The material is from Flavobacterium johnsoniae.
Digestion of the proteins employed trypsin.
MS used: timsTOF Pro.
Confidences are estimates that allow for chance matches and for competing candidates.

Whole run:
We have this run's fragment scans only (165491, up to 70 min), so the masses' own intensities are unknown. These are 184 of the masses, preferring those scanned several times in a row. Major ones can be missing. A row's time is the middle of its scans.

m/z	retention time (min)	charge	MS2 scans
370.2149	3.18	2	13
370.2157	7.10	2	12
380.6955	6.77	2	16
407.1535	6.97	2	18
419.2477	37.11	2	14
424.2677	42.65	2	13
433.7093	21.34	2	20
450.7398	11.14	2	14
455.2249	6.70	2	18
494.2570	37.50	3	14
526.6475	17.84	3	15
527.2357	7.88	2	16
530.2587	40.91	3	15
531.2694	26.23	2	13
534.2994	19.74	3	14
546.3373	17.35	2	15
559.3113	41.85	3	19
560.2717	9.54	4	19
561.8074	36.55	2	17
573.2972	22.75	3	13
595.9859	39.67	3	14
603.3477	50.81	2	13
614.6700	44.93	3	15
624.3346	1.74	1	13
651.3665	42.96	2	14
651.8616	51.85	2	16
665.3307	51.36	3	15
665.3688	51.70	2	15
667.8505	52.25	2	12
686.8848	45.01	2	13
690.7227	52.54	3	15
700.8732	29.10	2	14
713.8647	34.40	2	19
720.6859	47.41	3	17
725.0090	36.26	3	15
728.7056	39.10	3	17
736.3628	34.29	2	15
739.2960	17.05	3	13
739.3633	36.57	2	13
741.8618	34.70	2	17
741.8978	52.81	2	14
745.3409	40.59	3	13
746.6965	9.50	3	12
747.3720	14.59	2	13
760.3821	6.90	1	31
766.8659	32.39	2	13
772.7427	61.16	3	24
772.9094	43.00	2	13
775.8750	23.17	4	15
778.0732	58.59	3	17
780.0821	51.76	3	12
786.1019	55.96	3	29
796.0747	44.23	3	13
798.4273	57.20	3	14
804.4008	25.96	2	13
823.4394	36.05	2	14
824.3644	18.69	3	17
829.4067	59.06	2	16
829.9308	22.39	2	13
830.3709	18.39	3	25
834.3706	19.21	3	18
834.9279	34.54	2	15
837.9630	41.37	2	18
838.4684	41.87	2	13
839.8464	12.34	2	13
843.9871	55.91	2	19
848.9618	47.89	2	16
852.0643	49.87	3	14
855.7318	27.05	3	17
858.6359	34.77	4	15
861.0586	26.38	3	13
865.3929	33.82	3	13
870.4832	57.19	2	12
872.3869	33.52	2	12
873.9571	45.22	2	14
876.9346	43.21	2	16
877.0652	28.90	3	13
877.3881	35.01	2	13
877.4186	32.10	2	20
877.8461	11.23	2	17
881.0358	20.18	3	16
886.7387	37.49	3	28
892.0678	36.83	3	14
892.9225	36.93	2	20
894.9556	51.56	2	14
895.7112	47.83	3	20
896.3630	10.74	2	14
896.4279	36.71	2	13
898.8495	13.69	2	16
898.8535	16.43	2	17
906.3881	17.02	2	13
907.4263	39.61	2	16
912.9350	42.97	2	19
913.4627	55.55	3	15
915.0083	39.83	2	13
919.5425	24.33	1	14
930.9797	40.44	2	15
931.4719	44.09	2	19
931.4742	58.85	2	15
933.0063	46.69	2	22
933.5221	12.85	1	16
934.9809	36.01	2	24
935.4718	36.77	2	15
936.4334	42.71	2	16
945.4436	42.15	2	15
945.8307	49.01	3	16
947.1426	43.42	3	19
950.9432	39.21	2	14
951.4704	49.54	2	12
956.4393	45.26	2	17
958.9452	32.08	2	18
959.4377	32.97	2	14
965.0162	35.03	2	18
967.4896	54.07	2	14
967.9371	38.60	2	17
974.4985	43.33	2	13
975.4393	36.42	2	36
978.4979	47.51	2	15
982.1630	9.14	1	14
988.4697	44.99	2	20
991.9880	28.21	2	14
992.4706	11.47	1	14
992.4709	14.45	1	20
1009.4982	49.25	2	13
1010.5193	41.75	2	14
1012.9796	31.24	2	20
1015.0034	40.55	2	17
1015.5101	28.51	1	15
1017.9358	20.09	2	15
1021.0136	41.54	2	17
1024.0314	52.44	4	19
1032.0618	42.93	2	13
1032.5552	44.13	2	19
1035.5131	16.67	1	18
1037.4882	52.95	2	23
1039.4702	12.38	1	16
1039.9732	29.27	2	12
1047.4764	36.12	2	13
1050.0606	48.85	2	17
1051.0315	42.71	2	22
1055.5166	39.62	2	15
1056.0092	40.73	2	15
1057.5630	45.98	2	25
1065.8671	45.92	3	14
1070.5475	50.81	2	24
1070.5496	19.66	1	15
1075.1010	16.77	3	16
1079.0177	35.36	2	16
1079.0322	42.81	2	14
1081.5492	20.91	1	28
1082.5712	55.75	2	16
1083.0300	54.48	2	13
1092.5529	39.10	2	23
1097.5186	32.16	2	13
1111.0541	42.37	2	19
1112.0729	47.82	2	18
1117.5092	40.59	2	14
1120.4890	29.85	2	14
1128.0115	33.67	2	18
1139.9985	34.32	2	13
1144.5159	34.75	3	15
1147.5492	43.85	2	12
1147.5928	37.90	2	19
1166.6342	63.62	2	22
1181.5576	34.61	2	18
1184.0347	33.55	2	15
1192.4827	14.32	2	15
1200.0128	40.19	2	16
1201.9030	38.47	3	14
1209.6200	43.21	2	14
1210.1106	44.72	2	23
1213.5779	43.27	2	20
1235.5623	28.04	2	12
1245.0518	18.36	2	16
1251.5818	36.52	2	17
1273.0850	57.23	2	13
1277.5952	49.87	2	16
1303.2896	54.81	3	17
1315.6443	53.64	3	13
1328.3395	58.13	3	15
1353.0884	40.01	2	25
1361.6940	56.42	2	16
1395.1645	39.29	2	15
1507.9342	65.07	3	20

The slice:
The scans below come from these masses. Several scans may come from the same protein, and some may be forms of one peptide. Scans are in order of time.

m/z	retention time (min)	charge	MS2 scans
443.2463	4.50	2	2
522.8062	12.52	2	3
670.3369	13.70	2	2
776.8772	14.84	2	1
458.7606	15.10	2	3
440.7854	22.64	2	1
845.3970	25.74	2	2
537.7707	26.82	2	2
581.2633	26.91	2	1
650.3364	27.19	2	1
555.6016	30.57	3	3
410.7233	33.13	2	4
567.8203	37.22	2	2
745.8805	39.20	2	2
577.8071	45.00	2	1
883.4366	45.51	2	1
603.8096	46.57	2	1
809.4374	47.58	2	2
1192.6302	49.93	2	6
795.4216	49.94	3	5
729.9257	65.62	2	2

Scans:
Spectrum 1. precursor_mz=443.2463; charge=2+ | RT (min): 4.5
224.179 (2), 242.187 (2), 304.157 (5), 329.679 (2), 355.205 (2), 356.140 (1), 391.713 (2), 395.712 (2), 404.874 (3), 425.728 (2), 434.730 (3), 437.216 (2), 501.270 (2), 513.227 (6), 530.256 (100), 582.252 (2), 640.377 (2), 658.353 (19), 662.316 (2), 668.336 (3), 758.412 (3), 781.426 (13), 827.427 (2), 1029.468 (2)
ID: NLKPEER (probable)
Peak annotations: {"530.256": "y4", "658.353": "y5", "513.227": "y4-NH3", "304.157": "y2", "434.730": "parent-NH3²⁺", "329.679": "y5²⁺", "242.187": "internal-LK"}

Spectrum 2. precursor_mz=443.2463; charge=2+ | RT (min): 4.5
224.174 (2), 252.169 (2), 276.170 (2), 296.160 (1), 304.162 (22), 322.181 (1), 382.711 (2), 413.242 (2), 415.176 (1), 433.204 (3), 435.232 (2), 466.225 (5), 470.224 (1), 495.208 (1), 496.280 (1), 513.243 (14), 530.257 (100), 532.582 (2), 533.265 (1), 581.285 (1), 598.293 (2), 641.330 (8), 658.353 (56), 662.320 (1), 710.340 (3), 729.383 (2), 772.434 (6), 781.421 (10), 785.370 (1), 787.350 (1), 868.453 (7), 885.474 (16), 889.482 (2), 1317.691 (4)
Same precursor as scan 1 and at about the same time. The peaks in common include that scan's y2, y4 and y5.
ID: NLKPEER (secure)
Peak annotations: {"530.257": "y4", "658.353": "y5", "304.162": "y2", "885.474": "parent", "641.330": "y5-NH3", "433.204": "y3"}

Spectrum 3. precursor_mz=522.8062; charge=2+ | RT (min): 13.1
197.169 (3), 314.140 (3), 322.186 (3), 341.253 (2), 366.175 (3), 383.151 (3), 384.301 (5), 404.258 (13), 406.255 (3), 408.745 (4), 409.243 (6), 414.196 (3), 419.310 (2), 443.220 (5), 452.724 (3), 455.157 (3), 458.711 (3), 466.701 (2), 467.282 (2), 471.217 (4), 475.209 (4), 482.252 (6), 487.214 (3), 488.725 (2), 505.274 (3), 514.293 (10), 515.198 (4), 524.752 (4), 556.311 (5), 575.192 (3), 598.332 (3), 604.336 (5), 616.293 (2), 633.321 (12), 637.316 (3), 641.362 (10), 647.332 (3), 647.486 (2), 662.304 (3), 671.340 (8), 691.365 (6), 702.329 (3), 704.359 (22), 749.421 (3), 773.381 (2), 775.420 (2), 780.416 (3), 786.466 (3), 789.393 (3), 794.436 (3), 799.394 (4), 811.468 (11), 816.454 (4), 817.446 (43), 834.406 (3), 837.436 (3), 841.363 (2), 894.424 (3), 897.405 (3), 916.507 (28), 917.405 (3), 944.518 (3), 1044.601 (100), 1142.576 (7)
ID: KVLANDGISK (secure)
Peak annotations: {"1044.601": "parent", "817.446": "y8", "916.507": "y9", "704.359": "y7", "404.258": "y4", "633.321": "y6", "811.468": "b8", "641.362": "b6", "514.293": "parent-NH3²⁺", "794.436": "b8-NH3", "414.196": "internal-LAND", "341.253": "b3", "616.293": "y6-NH3"}

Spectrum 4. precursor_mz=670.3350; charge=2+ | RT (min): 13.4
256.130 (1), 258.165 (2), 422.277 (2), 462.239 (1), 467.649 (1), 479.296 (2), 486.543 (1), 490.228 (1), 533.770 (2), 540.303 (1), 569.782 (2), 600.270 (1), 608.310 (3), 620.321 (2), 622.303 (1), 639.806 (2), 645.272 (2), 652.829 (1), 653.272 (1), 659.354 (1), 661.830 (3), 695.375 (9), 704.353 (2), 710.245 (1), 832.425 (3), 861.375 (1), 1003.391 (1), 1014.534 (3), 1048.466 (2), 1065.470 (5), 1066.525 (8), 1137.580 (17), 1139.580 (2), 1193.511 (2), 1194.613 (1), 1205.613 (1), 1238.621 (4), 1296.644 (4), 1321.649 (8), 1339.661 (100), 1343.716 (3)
ID: TTASFHSEGFKK (secure)
Peak annotations: {"1339.661": "parent", "1137.580": "y10", "695.375": "y6", "1066.525": "y9", "1065.470": "b10", "1238.621": "y11", "661.830": "parent-NH3²⁺", "832.425": "y7", "533.770": "y9²⁺", "422.277": "y3", "479.296": "y4", "490.228": "b5-H2O", "256.130": "b3-H2O", "861.375": "b8", "462.239": "internal-EGFK"}

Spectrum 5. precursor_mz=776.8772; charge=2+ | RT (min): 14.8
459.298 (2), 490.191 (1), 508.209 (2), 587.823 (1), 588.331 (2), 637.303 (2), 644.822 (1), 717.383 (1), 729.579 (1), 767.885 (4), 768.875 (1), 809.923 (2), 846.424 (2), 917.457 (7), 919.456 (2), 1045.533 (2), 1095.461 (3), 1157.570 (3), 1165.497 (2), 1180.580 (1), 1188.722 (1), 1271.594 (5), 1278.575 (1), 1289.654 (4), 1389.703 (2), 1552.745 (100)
ID: YTDQKAEEEALQK (secure)
Peak annotations: {"1552.745": "parent", "917.457": "y8", "1271.594": "y11-NH3", "767.885": "parent-H2O²⁺", "846.424": "y7", "588.331": "y5", "1045.533": "y9", "508.209": "b4", "459.298": "y4", "1165.497": "b10", "1389.703": "y12", "490.191": "b4-H2O", "717.383": "y6", "1278.575": "b11", "644.822": "y11²⁺"}

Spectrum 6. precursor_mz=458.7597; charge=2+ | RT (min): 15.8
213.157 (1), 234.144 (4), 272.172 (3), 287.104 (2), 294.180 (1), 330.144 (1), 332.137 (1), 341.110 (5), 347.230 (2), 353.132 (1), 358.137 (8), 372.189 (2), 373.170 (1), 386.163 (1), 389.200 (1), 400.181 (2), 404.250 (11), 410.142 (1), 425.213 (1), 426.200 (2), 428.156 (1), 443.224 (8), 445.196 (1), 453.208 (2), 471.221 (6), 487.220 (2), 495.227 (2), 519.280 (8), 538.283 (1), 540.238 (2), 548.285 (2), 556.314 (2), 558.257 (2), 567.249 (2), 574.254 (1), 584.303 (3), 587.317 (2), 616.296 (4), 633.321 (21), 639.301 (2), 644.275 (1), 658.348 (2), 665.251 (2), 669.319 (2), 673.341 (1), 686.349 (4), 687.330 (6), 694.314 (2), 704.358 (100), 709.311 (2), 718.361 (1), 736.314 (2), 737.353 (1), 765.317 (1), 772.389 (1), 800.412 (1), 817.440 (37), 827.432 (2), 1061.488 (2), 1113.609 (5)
Against scan 3, the neutral mass is about 128.09 Da lighter. The peaks in common include that scan's y4, y6, y7 and y8. Moved by the same mass: scan 3's b3 to 213.157 (b2 here).
ID: VLANDGISK (secure)
Peak annotations: {"704.358": "y7", "817.440": "y8", "633.321": "y6", "404.250": "y4", "519.280": "y5", "358.137": "internal-ANDG", "687.330": "y7-NH3", "686.349": "y7-H2O", "616.296": "y6-NH3", "234.144": "y2", "400.181": "internal-NDGI", "347.230": "y3", "800.412": "y8-NH3", "213.157": "b2", "373.170": "internal-DGIS"}

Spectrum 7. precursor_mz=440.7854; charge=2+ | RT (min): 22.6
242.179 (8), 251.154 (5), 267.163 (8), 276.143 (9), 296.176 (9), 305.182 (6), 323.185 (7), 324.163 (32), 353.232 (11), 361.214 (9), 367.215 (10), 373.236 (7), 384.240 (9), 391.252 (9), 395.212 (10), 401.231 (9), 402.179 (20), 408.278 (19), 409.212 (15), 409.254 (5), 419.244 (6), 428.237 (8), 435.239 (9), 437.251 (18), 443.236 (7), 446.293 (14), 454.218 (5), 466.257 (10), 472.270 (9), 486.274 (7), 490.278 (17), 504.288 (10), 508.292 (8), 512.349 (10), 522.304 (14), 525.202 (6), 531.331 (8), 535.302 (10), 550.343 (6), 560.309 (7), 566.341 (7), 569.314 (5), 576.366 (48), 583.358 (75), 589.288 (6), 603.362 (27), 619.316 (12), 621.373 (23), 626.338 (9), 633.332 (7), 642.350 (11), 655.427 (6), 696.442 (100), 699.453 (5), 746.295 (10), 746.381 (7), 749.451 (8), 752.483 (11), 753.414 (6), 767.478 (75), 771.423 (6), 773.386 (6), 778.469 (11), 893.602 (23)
ID: IAIHSVIK (secure)
Peak annotations: {"696.442": "y6", "583.358": "y5", "767.478": "y7", "603.362": "b6-H2O", "621.373": "b6", "437.251": "internal-IHSV", "446.293": "y4", "522.304": "b5", "504.288": "b5-H2O", "384.240": "y7²⁺"}

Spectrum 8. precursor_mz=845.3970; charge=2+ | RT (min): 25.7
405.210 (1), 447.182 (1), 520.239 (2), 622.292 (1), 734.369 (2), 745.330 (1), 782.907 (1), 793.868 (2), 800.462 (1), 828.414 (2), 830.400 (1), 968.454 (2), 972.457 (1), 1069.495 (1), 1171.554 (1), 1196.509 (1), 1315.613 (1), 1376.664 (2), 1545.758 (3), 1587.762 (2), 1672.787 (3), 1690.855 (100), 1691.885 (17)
ID: FKEDTTFSEESELK (probable)
Peak annotations: {"520.239": "b4", "734.369": "y6", "968.454": "y8", "405.210": "b3", "1069.495": "y9", "1196.509": "b10-H2O"}

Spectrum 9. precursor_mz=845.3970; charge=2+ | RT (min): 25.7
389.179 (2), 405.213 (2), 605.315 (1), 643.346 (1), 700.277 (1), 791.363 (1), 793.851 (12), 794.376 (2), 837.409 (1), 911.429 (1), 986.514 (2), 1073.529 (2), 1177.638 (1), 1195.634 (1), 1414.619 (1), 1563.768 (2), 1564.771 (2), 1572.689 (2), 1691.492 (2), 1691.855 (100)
ID: FKEDTTFSEESELK (uncertain)
Peak annotations: {"405.213": "b3", "1414.619": "y12", "605.315": "y5"}

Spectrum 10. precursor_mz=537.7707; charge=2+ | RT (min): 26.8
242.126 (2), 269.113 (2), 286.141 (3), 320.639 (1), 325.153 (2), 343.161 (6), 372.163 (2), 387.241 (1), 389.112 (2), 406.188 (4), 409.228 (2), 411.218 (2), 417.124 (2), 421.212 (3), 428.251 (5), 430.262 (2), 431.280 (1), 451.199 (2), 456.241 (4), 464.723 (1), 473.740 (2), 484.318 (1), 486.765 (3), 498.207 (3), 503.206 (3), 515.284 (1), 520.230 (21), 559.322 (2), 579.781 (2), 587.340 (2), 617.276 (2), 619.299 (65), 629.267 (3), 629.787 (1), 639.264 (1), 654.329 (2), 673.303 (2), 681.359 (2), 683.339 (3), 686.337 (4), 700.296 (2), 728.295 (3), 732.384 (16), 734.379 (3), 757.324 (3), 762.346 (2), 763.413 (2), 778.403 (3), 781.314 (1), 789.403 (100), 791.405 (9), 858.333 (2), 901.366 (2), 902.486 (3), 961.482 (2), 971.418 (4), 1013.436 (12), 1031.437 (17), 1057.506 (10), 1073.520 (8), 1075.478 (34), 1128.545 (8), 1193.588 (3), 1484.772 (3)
ID: DGIGIVNC(cam)AR (secure)
Peak annotations: {"789.403": "y7", "619.299": "y5", "520.230": "y4", "732.384": "y6", "343.161": "b4", "428.251": "a5", "456.241": "b5", "406.188": "y3", "286.141": "b3", "503.206": "y4-NH3", "902.486": "y8", "325.153": "b4-H2O"}

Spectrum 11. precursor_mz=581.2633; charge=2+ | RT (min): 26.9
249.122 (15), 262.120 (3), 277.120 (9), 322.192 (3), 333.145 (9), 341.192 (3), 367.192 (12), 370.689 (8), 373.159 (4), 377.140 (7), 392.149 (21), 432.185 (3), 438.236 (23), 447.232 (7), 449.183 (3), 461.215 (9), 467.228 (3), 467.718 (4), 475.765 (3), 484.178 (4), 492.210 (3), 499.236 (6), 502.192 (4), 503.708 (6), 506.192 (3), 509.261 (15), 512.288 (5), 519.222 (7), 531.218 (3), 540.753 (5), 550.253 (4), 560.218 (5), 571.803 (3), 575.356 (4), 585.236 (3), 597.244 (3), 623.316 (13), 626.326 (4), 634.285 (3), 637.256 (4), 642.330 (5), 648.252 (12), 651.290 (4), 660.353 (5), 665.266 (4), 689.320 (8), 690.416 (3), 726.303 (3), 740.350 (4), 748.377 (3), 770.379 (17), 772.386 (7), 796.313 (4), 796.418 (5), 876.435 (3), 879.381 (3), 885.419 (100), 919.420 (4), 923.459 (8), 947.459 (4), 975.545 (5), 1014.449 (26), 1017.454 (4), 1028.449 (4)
ID: FEDFNAAYGK (secure)
Peak annotations: {"885.419": "y8", "1014.449": "y9", "438.236": "y4", "392.149": "b3", "770.379": "y7", "249.122": "a2", "623.316": "y6", "367.192": "y3", "277.120": "b2", "506.192": "internal-EDFN", "262.120": "internal-FN"}

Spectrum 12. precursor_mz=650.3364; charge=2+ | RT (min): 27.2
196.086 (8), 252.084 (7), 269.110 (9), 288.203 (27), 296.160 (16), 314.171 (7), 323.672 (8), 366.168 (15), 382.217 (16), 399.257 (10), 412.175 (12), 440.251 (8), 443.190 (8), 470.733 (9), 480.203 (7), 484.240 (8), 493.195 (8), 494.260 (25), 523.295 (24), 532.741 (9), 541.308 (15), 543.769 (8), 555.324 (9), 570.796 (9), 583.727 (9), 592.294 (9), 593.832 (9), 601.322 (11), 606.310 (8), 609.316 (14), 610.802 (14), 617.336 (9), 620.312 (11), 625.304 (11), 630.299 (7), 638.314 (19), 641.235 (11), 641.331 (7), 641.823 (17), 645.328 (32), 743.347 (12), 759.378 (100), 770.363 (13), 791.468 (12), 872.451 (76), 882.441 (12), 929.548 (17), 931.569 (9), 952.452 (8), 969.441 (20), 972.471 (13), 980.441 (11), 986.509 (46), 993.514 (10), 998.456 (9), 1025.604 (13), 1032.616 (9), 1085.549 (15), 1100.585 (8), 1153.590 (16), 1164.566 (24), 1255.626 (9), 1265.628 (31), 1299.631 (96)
ID: EALNLNQNDIR (secure)
Peak annotations: {"759.378": "y6", "872.451": "y7", "986.509": "y8", "645.328": "y5", "288.203": "y2", "523.295": "b5-H2O", "638.314": "b6-NH3", "641.823": "parent-NH3²⁺", "1153.590": "y10-NH3", "296.160": "b3-H2O", "541.308": "b5", "641.331": "parent-H2O²⁺", "314.171": "b3"}

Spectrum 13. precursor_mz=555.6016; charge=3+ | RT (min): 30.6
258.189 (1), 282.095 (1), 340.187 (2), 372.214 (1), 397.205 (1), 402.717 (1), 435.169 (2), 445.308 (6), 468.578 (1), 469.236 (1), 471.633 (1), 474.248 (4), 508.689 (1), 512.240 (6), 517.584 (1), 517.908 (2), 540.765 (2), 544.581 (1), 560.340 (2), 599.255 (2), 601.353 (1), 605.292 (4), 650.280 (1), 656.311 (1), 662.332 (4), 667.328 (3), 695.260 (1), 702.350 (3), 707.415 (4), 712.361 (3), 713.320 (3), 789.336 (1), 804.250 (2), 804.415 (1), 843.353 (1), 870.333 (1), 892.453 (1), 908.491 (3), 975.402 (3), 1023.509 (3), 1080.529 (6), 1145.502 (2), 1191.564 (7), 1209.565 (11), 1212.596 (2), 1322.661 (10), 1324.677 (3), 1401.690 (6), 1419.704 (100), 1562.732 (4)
ID: NMPLEGDSNFDGLKK (secure)
Peak annotations: {"1419.704": "y13", "1209.565": "y11", "1322.661": "y12", "1191.564": "y11-H2O", "445.308": "y4", "1401.690": "y13-H2O", "1080.529": "y10", "605.292": "y11²⁺", "707.415": "y6", "1023.509": "y9", "908.491": "y8", "560.340": "y5", "540.765": "y10²⁺", "340.187": "internal-PLE", "517.584": "y14³⁺", "402.717": "y7-NH3²⁺", "397.205": "internal-PLEG", "804.415": "y7-NH3"}

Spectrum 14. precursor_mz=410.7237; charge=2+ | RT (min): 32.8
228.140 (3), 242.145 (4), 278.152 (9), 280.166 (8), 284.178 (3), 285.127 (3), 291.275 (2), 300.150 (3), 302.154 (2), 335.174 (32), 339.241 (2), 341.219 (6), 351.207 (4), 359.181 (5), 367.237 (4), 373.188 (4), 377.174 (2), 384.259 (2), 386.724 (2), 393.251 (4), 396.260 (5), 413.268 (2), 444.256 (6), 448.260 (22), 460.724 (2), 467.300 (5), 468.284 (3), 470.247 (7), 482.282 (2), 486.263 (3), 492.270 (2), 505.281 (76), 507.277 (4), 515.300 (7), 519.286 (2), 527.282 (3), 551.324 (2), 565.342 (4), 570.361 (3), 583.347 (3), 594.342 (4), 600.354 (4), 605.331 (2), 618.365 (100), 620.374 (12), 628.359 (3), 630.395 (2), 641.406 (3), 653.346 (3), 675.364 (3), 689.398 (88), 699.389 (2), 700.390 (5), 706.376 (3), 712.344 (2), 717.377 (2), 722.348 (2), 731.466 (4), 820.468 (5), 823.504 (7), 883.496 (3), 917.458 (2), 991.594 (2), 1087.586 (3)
ID: MALGLGMK (secure)
Peak annotations: {"618.365": "y6", "689.398": "y7", "505.281": "y5", "335.174": "y3", "448.260": "y4", "278.152": "y2", "341.219": "internal-LGLG", "373.188": "b4", "302.154": "internal-LGM"}

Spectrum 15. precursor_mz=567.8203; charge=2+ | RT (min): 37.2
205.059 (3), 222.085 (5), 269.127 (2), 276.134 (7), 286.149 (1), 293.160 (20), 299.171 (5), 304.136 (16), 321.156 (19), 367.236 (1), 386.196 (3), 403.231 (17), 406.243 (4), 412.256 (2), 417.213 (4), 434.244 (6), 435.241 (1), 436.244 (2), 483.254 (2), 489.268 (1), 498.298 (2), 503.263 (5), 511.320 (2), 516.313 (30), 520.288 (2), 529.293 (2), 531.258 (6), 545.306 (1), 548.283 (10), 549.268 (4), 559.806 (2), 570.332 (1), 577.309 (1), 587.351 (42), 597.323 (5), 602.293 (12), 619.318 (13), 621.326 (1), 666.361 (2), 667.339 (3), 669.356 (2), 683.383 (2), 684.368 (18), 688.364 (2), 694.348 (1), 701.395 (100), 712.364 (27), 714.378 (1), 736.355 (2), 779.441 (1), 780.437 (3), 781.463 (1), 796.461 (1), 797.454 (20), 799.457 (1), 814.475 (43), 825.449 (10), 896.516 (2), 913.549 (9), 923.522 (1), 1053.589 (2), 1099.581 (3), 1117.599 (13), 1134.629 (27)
ID: none found

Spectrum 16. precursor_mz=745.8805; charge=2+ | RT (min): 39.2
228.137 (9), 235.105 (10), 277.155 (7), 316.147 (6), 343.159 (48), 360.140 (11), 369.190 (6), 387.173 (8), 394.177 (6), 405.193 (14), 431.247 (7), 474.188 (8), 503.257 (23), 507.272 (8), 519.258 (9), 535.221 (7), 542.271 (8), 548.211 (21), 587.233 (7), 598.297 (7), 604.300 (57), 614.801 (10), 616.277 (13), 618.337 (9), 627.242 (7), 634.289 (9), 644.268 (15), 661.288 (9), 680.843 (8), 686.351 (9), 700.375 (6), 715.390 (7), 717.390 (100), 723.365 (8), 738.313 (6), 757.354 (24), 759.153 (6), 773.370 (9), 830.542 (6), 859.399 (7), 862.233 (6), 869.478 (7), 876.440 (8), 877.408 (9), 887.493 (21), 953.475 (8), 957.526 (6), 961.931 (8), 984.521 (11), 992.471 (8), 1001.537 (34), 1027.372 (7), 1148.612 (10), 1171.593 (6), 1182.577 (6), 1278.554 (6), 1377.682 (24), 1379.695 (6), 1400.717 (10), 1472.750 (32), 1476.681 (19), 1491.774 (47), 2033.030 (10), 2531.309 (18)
ID: INDFNGILTVNDR (secure)
Peak annotations: {"717.390": "y6", "604.300": "y5", "343.159": "b3", "1001.537": "y9", "757.354": "b7-NH3", "1377.682": "y12", "503.257": "y4", "887.493": "y8", "644.268": "b6-NH3", "984.521": "y9-NH3", "1148.612": "y10", "228.137": "b2", "661.288": "b6", "869.478": "y8-H2O", "700.375": "y6-NH3"}

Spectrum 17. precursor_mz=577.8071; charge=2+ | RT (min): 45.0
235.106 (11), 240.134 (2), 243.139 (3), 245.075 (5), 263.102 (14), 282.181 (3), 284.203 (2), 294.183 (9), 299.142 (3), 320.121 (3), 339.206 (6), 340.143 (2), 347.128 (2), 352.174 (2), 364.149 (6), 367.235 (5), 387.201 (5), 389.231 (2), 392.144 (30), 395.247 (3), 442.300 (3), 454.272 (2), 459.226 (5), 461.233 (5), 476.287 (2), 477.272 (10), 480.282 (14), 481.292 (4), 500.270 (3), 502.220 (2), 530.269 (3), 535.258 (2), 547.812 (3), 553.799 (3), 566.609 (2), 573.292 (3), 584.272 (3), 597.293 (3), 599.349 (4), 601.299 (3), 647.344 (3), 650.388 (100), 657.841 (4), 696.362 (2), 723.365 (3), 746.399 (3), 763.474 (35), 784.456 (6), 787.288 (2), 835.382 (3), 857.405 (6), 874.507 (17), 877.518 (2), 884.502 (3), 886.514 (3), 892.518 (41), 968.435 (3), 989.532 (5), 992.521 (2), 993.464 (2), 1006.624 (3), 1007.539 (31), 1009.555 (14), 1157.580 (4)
ID: FDEIGLSVFK (secure)
Peak annotations: {"650.388": "y6", "892.518": "y8", "763.474": "y7", "1007.539": "y9", "392.144": "b3", "874.507": "y8-H2O", "480.282": "y4", "263.102": "b2", "235.106": "a2", "294.183": "y2", "364.149": "a3", "989.532": "y9-H2O", "245.075": "internal-DE"}

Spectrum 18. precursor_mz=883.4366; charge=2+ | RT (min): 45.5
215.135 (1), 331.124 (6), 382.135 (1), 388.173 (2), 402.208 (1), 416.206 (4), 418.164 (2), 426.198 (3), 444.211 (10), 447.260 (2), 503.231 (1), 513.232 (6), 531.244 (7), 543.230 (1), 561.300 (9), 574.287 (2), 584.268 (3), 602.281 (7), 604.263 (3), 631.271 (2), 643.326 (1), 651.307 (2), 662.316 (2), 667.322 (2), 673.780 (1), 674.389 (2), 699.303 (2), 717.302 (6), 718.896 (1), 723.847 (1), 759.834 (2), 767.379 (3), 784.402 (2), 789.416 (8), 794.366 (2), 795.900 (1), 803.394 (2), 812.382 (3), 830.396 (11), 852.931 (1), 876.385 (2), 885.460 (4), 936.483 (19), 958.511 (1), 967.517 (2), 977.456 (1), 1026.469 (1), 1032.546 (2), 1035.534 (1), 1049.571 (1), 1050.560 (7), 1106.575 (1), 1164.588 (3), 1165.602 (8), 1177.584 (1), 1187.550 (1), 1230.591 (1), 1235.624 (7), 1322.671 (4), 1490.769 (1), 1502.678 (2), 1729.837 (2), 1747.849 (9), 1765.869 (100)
ID: GTGDLSADIFDLNSNVK (secure)
Peak annotations: {"1765.869": "parent", "936.483": "y8", "830.396": "b9", "444.211": "b5", "561.300": "y5", "789.416": "y7", "1235.624": "y11", "531.244": "b6", "602.281": "b7", "717.302": "b8", "331.124": "b4", "513.232": "b6-H2O", "1322.671": "y12", "767.379": "y14-NH3²⁺", "812.382": "b9-H2O", "584.268": "b7-H2O", "1164.588": "y10", "426.198": "b5-H2O", "699.303": "b8-H2O", "1502.678": "b15-H2O", "574.287": "y10-NH3²⁺", "1032.546": "y9-NH3", "674.389": "y6", "447.260": "y4", "1049.571": "y9", "1187.550": "b12-H2O", "795.900": "y15-NH3²⁺", "977.456": "b10"}

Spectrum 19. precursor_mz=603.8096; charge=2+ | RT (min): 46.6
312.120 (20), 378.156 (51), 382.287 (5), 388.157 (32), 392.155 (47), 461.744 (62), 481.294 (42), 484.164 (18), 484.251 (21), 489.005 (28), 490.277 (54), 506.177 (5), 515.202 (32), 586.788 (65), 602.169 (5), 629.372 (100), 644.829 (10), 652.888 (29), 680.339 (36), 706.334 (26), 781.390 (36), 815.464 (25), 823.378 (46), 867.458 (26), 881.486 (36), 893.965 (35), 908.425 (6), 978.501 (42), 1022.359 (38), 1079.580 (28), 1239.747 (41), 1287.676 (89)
ID: NNYWPIPFR (probable)
Peak annotations: {"629.372": "y5", "392.155": "b3", "978.501": "y7", "815.464": "y6"}

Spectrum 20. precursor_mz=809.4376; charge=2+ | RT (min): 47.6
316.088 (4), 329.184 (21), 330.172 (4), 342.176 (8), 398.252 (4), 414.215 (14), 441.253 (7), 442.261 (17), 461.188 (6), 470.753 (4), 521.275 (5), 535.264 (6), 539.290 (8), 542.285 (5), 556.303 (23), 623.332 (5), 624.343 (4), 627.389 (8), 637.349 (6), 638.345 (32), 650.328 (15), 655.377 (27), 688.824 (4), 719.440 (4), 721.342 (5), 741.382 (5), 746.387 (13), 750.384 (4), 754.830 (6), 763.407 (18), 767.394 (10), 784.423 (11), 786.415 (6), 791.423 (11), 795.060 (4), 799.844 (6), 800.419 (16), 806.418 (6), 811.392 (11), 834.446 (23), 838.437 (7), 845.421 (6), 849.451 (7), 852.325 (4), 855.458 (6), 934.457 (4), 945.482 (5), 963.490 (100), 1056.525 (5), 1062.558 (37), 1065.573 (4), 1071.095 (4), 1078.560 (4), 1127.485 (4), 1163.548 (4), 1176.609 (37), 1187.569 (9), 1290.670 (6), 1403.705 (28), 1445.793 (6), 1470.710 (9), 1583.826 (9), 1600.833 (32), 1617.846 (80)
ID: ITNLNVEALDNFVR (secure)
Peak annotations: {"963.490": "y8", "1062.558": "y9", "1176.609": "y10", "638.345": "b6-NH3", "1403.705": "y12", "655.377": "b6", "556.303": "b5", "834.446": "y7", "329.184": "b3", "763.407": "y6", "442.261": "b4", "800.419": "parent-H2O²⁺", "650.328": "y5", "746.387": "y6-NH3", "784.423": "b7", "767.394": "b7-NH3", "342.176": "internal-NLN", "539.290": "b5-NH3", "838.437": "b8-NH3", "855.458": "b8", "945.482": "y8-H2O", "1065.573": "b10-H2O"}

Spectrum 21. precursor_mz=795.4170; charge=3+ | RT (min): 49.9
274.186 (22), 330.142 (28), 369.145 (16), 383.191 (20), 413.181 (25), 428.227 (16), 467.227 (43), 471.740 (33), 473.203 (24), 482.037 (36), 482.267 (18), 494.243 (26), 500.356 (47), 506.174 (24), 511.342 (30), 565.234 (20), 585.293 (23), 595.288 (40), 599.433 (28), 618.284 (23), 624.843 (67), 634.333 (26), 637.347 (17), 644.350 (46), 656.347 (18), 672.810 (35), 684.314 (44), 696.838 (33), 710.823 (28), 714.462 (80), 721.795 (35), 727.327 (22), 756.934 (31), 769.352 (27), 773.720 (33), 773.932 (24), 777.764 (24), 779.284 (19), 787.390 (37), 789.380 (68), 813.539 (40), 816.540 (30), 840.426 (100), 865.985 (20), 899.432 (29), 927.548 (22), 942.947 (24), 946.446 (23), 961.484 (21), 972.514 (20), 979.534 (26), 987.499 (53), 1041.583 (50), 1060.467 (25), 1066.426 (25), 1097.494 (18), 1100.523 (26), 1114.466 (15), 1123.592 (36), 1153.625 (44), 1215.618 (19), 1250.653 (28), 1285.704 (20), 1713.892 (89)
ID: VAQEQVANFINENNVDVILVR (probable)
Peak annotations: {"840.426": "b8", "714.462": "y6", "987.499": "b9", "500.356": "y4", "1153.625": "y10-NH3", "813.539": "y7", "599.433": "y5", "634.333": "y11-NH3²⁺", "927.548": "y8", "274.186": "y2"}

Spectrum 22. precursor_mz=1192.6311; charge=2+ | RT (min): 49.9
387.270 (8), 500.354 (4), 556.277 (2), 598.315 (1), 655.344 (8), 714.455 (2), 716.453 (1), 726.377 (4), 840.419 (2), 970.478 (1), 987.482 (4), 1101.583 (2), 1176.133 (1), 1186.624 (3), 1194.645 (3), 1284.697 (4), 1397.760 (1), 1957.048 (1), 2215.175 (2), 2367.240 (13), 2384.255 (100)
The same neutral mass as scan 21, in a different charge state and at about the same time. Shared peaks include scan 21's b8, b9, y4 and y6.
ID: VAQEQVANFINENNVDVILVR (secure)
Peak annotations: {"2384.255": "parent", "655.344": "b6", "387.270": "y3", "500.354": "y4", "726.377": "b7", "987.482": "b9", "1284.697": "y11", "840.419": "b8", "556.277": "b5", "714.455": "y6", "1397.760": "y12", "970.478": "b9-NH3", "1957.048": "y17"}

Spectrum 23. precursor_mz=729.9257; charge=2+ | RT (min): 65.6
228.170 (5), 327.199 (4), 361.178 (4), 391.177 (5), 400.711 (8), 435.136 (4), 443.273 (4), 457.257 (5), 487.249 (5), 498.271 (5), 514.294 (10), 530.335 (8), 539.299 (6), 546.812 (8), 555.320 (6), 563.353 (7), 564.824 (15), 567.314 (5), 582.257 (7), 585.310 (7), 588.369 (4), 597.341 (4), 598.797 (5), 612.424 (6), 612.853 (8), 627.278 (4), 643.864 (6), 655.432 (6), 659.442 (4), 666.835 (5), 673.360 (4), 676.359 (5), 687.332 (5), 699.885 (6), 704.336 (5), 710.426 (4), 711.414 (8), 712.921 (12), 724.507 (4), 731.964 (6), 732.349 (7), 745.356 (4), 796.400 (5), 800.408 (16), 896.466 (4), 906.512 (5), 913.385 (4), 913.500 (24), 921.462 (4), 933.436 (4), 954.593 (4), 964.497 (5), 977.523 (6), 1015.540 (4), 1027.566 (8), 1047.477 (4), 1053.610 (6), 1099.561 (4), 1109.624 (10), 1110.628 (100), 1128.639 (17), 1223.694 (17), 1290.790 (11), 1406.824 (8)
ID: IGTELASQIITLLS (uncertain)
Peak annotations: {"913.500": "b9", "1223.694": "b12-NH3", "800.408": "b8", "1109.624": "b11-H2O", "514.294": "b5", "567.314": "b6-H2O", "896.466": "b9-NH3", "659.442": "y6"}

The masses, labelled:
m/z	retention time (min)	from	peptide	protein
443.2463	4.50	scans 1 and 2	NLKPEER	AsmA family protein (A5FF12)
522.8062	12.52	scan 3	KVLANDGISK	D-isomer specific 2-hydroxyacid dehydrogenase, NAD-binding (A5FH27)
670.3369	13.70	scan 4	TTASFHSEGFKK	AsmA family protein (A5FF12)
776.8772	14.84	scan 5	YTDQKAEEEALQK	AsmA family protein (A5FF12)
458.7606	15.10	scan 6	VLANDGISK	D-isomer specific 2-hydroxyacid dehydrogenase, NAD-binding (A5FH27)
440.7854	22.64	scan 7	IAIHSVIK	AsmA family protein (A5FF12)
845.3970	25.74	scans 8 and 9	FKEDTTFSEESELK	AsmA family protein (A5FF12)
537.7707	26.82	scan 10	DGIGIVNC(cam)AR	D-isomer specific 2-hydroxyacid dehydrogenase, NAD-binding (A5FH27)
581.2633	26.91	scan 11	FEDFNAAYGK	AsmA family protein (A5FF12)
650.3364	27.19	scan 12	EALNLNQNDIR	AsmA family protein (A5FF12)
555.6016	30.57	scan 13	NMPLEGDSNFDGLKK	D-isomer specific 2-hydroxyacid dehydrogenase, NAD-binding (A5FH27)
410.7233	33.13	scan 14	MALGLGMK	D-isomer specific 2-hydroxyacid dehydrogenase, NAD-binding (A5FH27)
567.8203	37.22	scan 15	not assigned	-
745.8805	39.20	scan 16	INDFNGILTVNDR	AsmA family protein (A5FF12)
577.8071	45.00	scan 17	FDEIGLSVFK	AsmA family protein (A5FF12)
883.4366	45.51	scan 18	GTGDLSADIFDLNSNVK	AsmA family protein (A5FF12)
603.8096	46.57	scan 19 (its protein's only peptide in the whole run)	NNYWPIPFR	Starch-binding associating with outer membrane (A0A1M5ULH3) (rests on one peptide)
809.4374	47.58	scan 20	ITNLNVEALDNFVR	AsmA family protein (A5FF12)
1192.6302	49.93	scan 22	VAQEQVANFINENNVDVILVR	D-isomer specific 2-hydroxyacid dehydrogenase, NAD-binding (A5FH27)
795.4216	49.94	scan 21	VAQEQVANFINENNVDVILVR	D-isomer specific 2-hydroxyacid dehydrogenase, NAD-binding (A5FH27)
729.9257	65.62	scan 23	IGTELASQIITLLS (uncertain)	D-isomer specific 2-hydroxyacid dehydrogenase, NAD-binding (A5FH27), if the peptide is right

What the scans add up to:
- Scans 1, 2, 4, 5, 7, 8, 11, 12, 16, 17, 18 and 20: 11 peptides of AsmA family protein (Fjoh_3185, A5FF12). These scans cover residues 53-62, 180-196, 369-380, 398-408, 487-500, 718-727, 779-791, 837-849, 976-983 and 1047-1067 of its 1090 residues. Scan 9 may belong here too.
- Scans 3, 6, 10, 13, 14, 21 and 22: 6 peptides of D-isomer specific 2-hydroxyacid dehydrogenase, NAD-binding (Fjoh_2461, A5FH27). These scans cover residues 2-11, 29-49, 122-136, 164-171 and 235-244 of its 316 residues. Scan 23 may belong here too.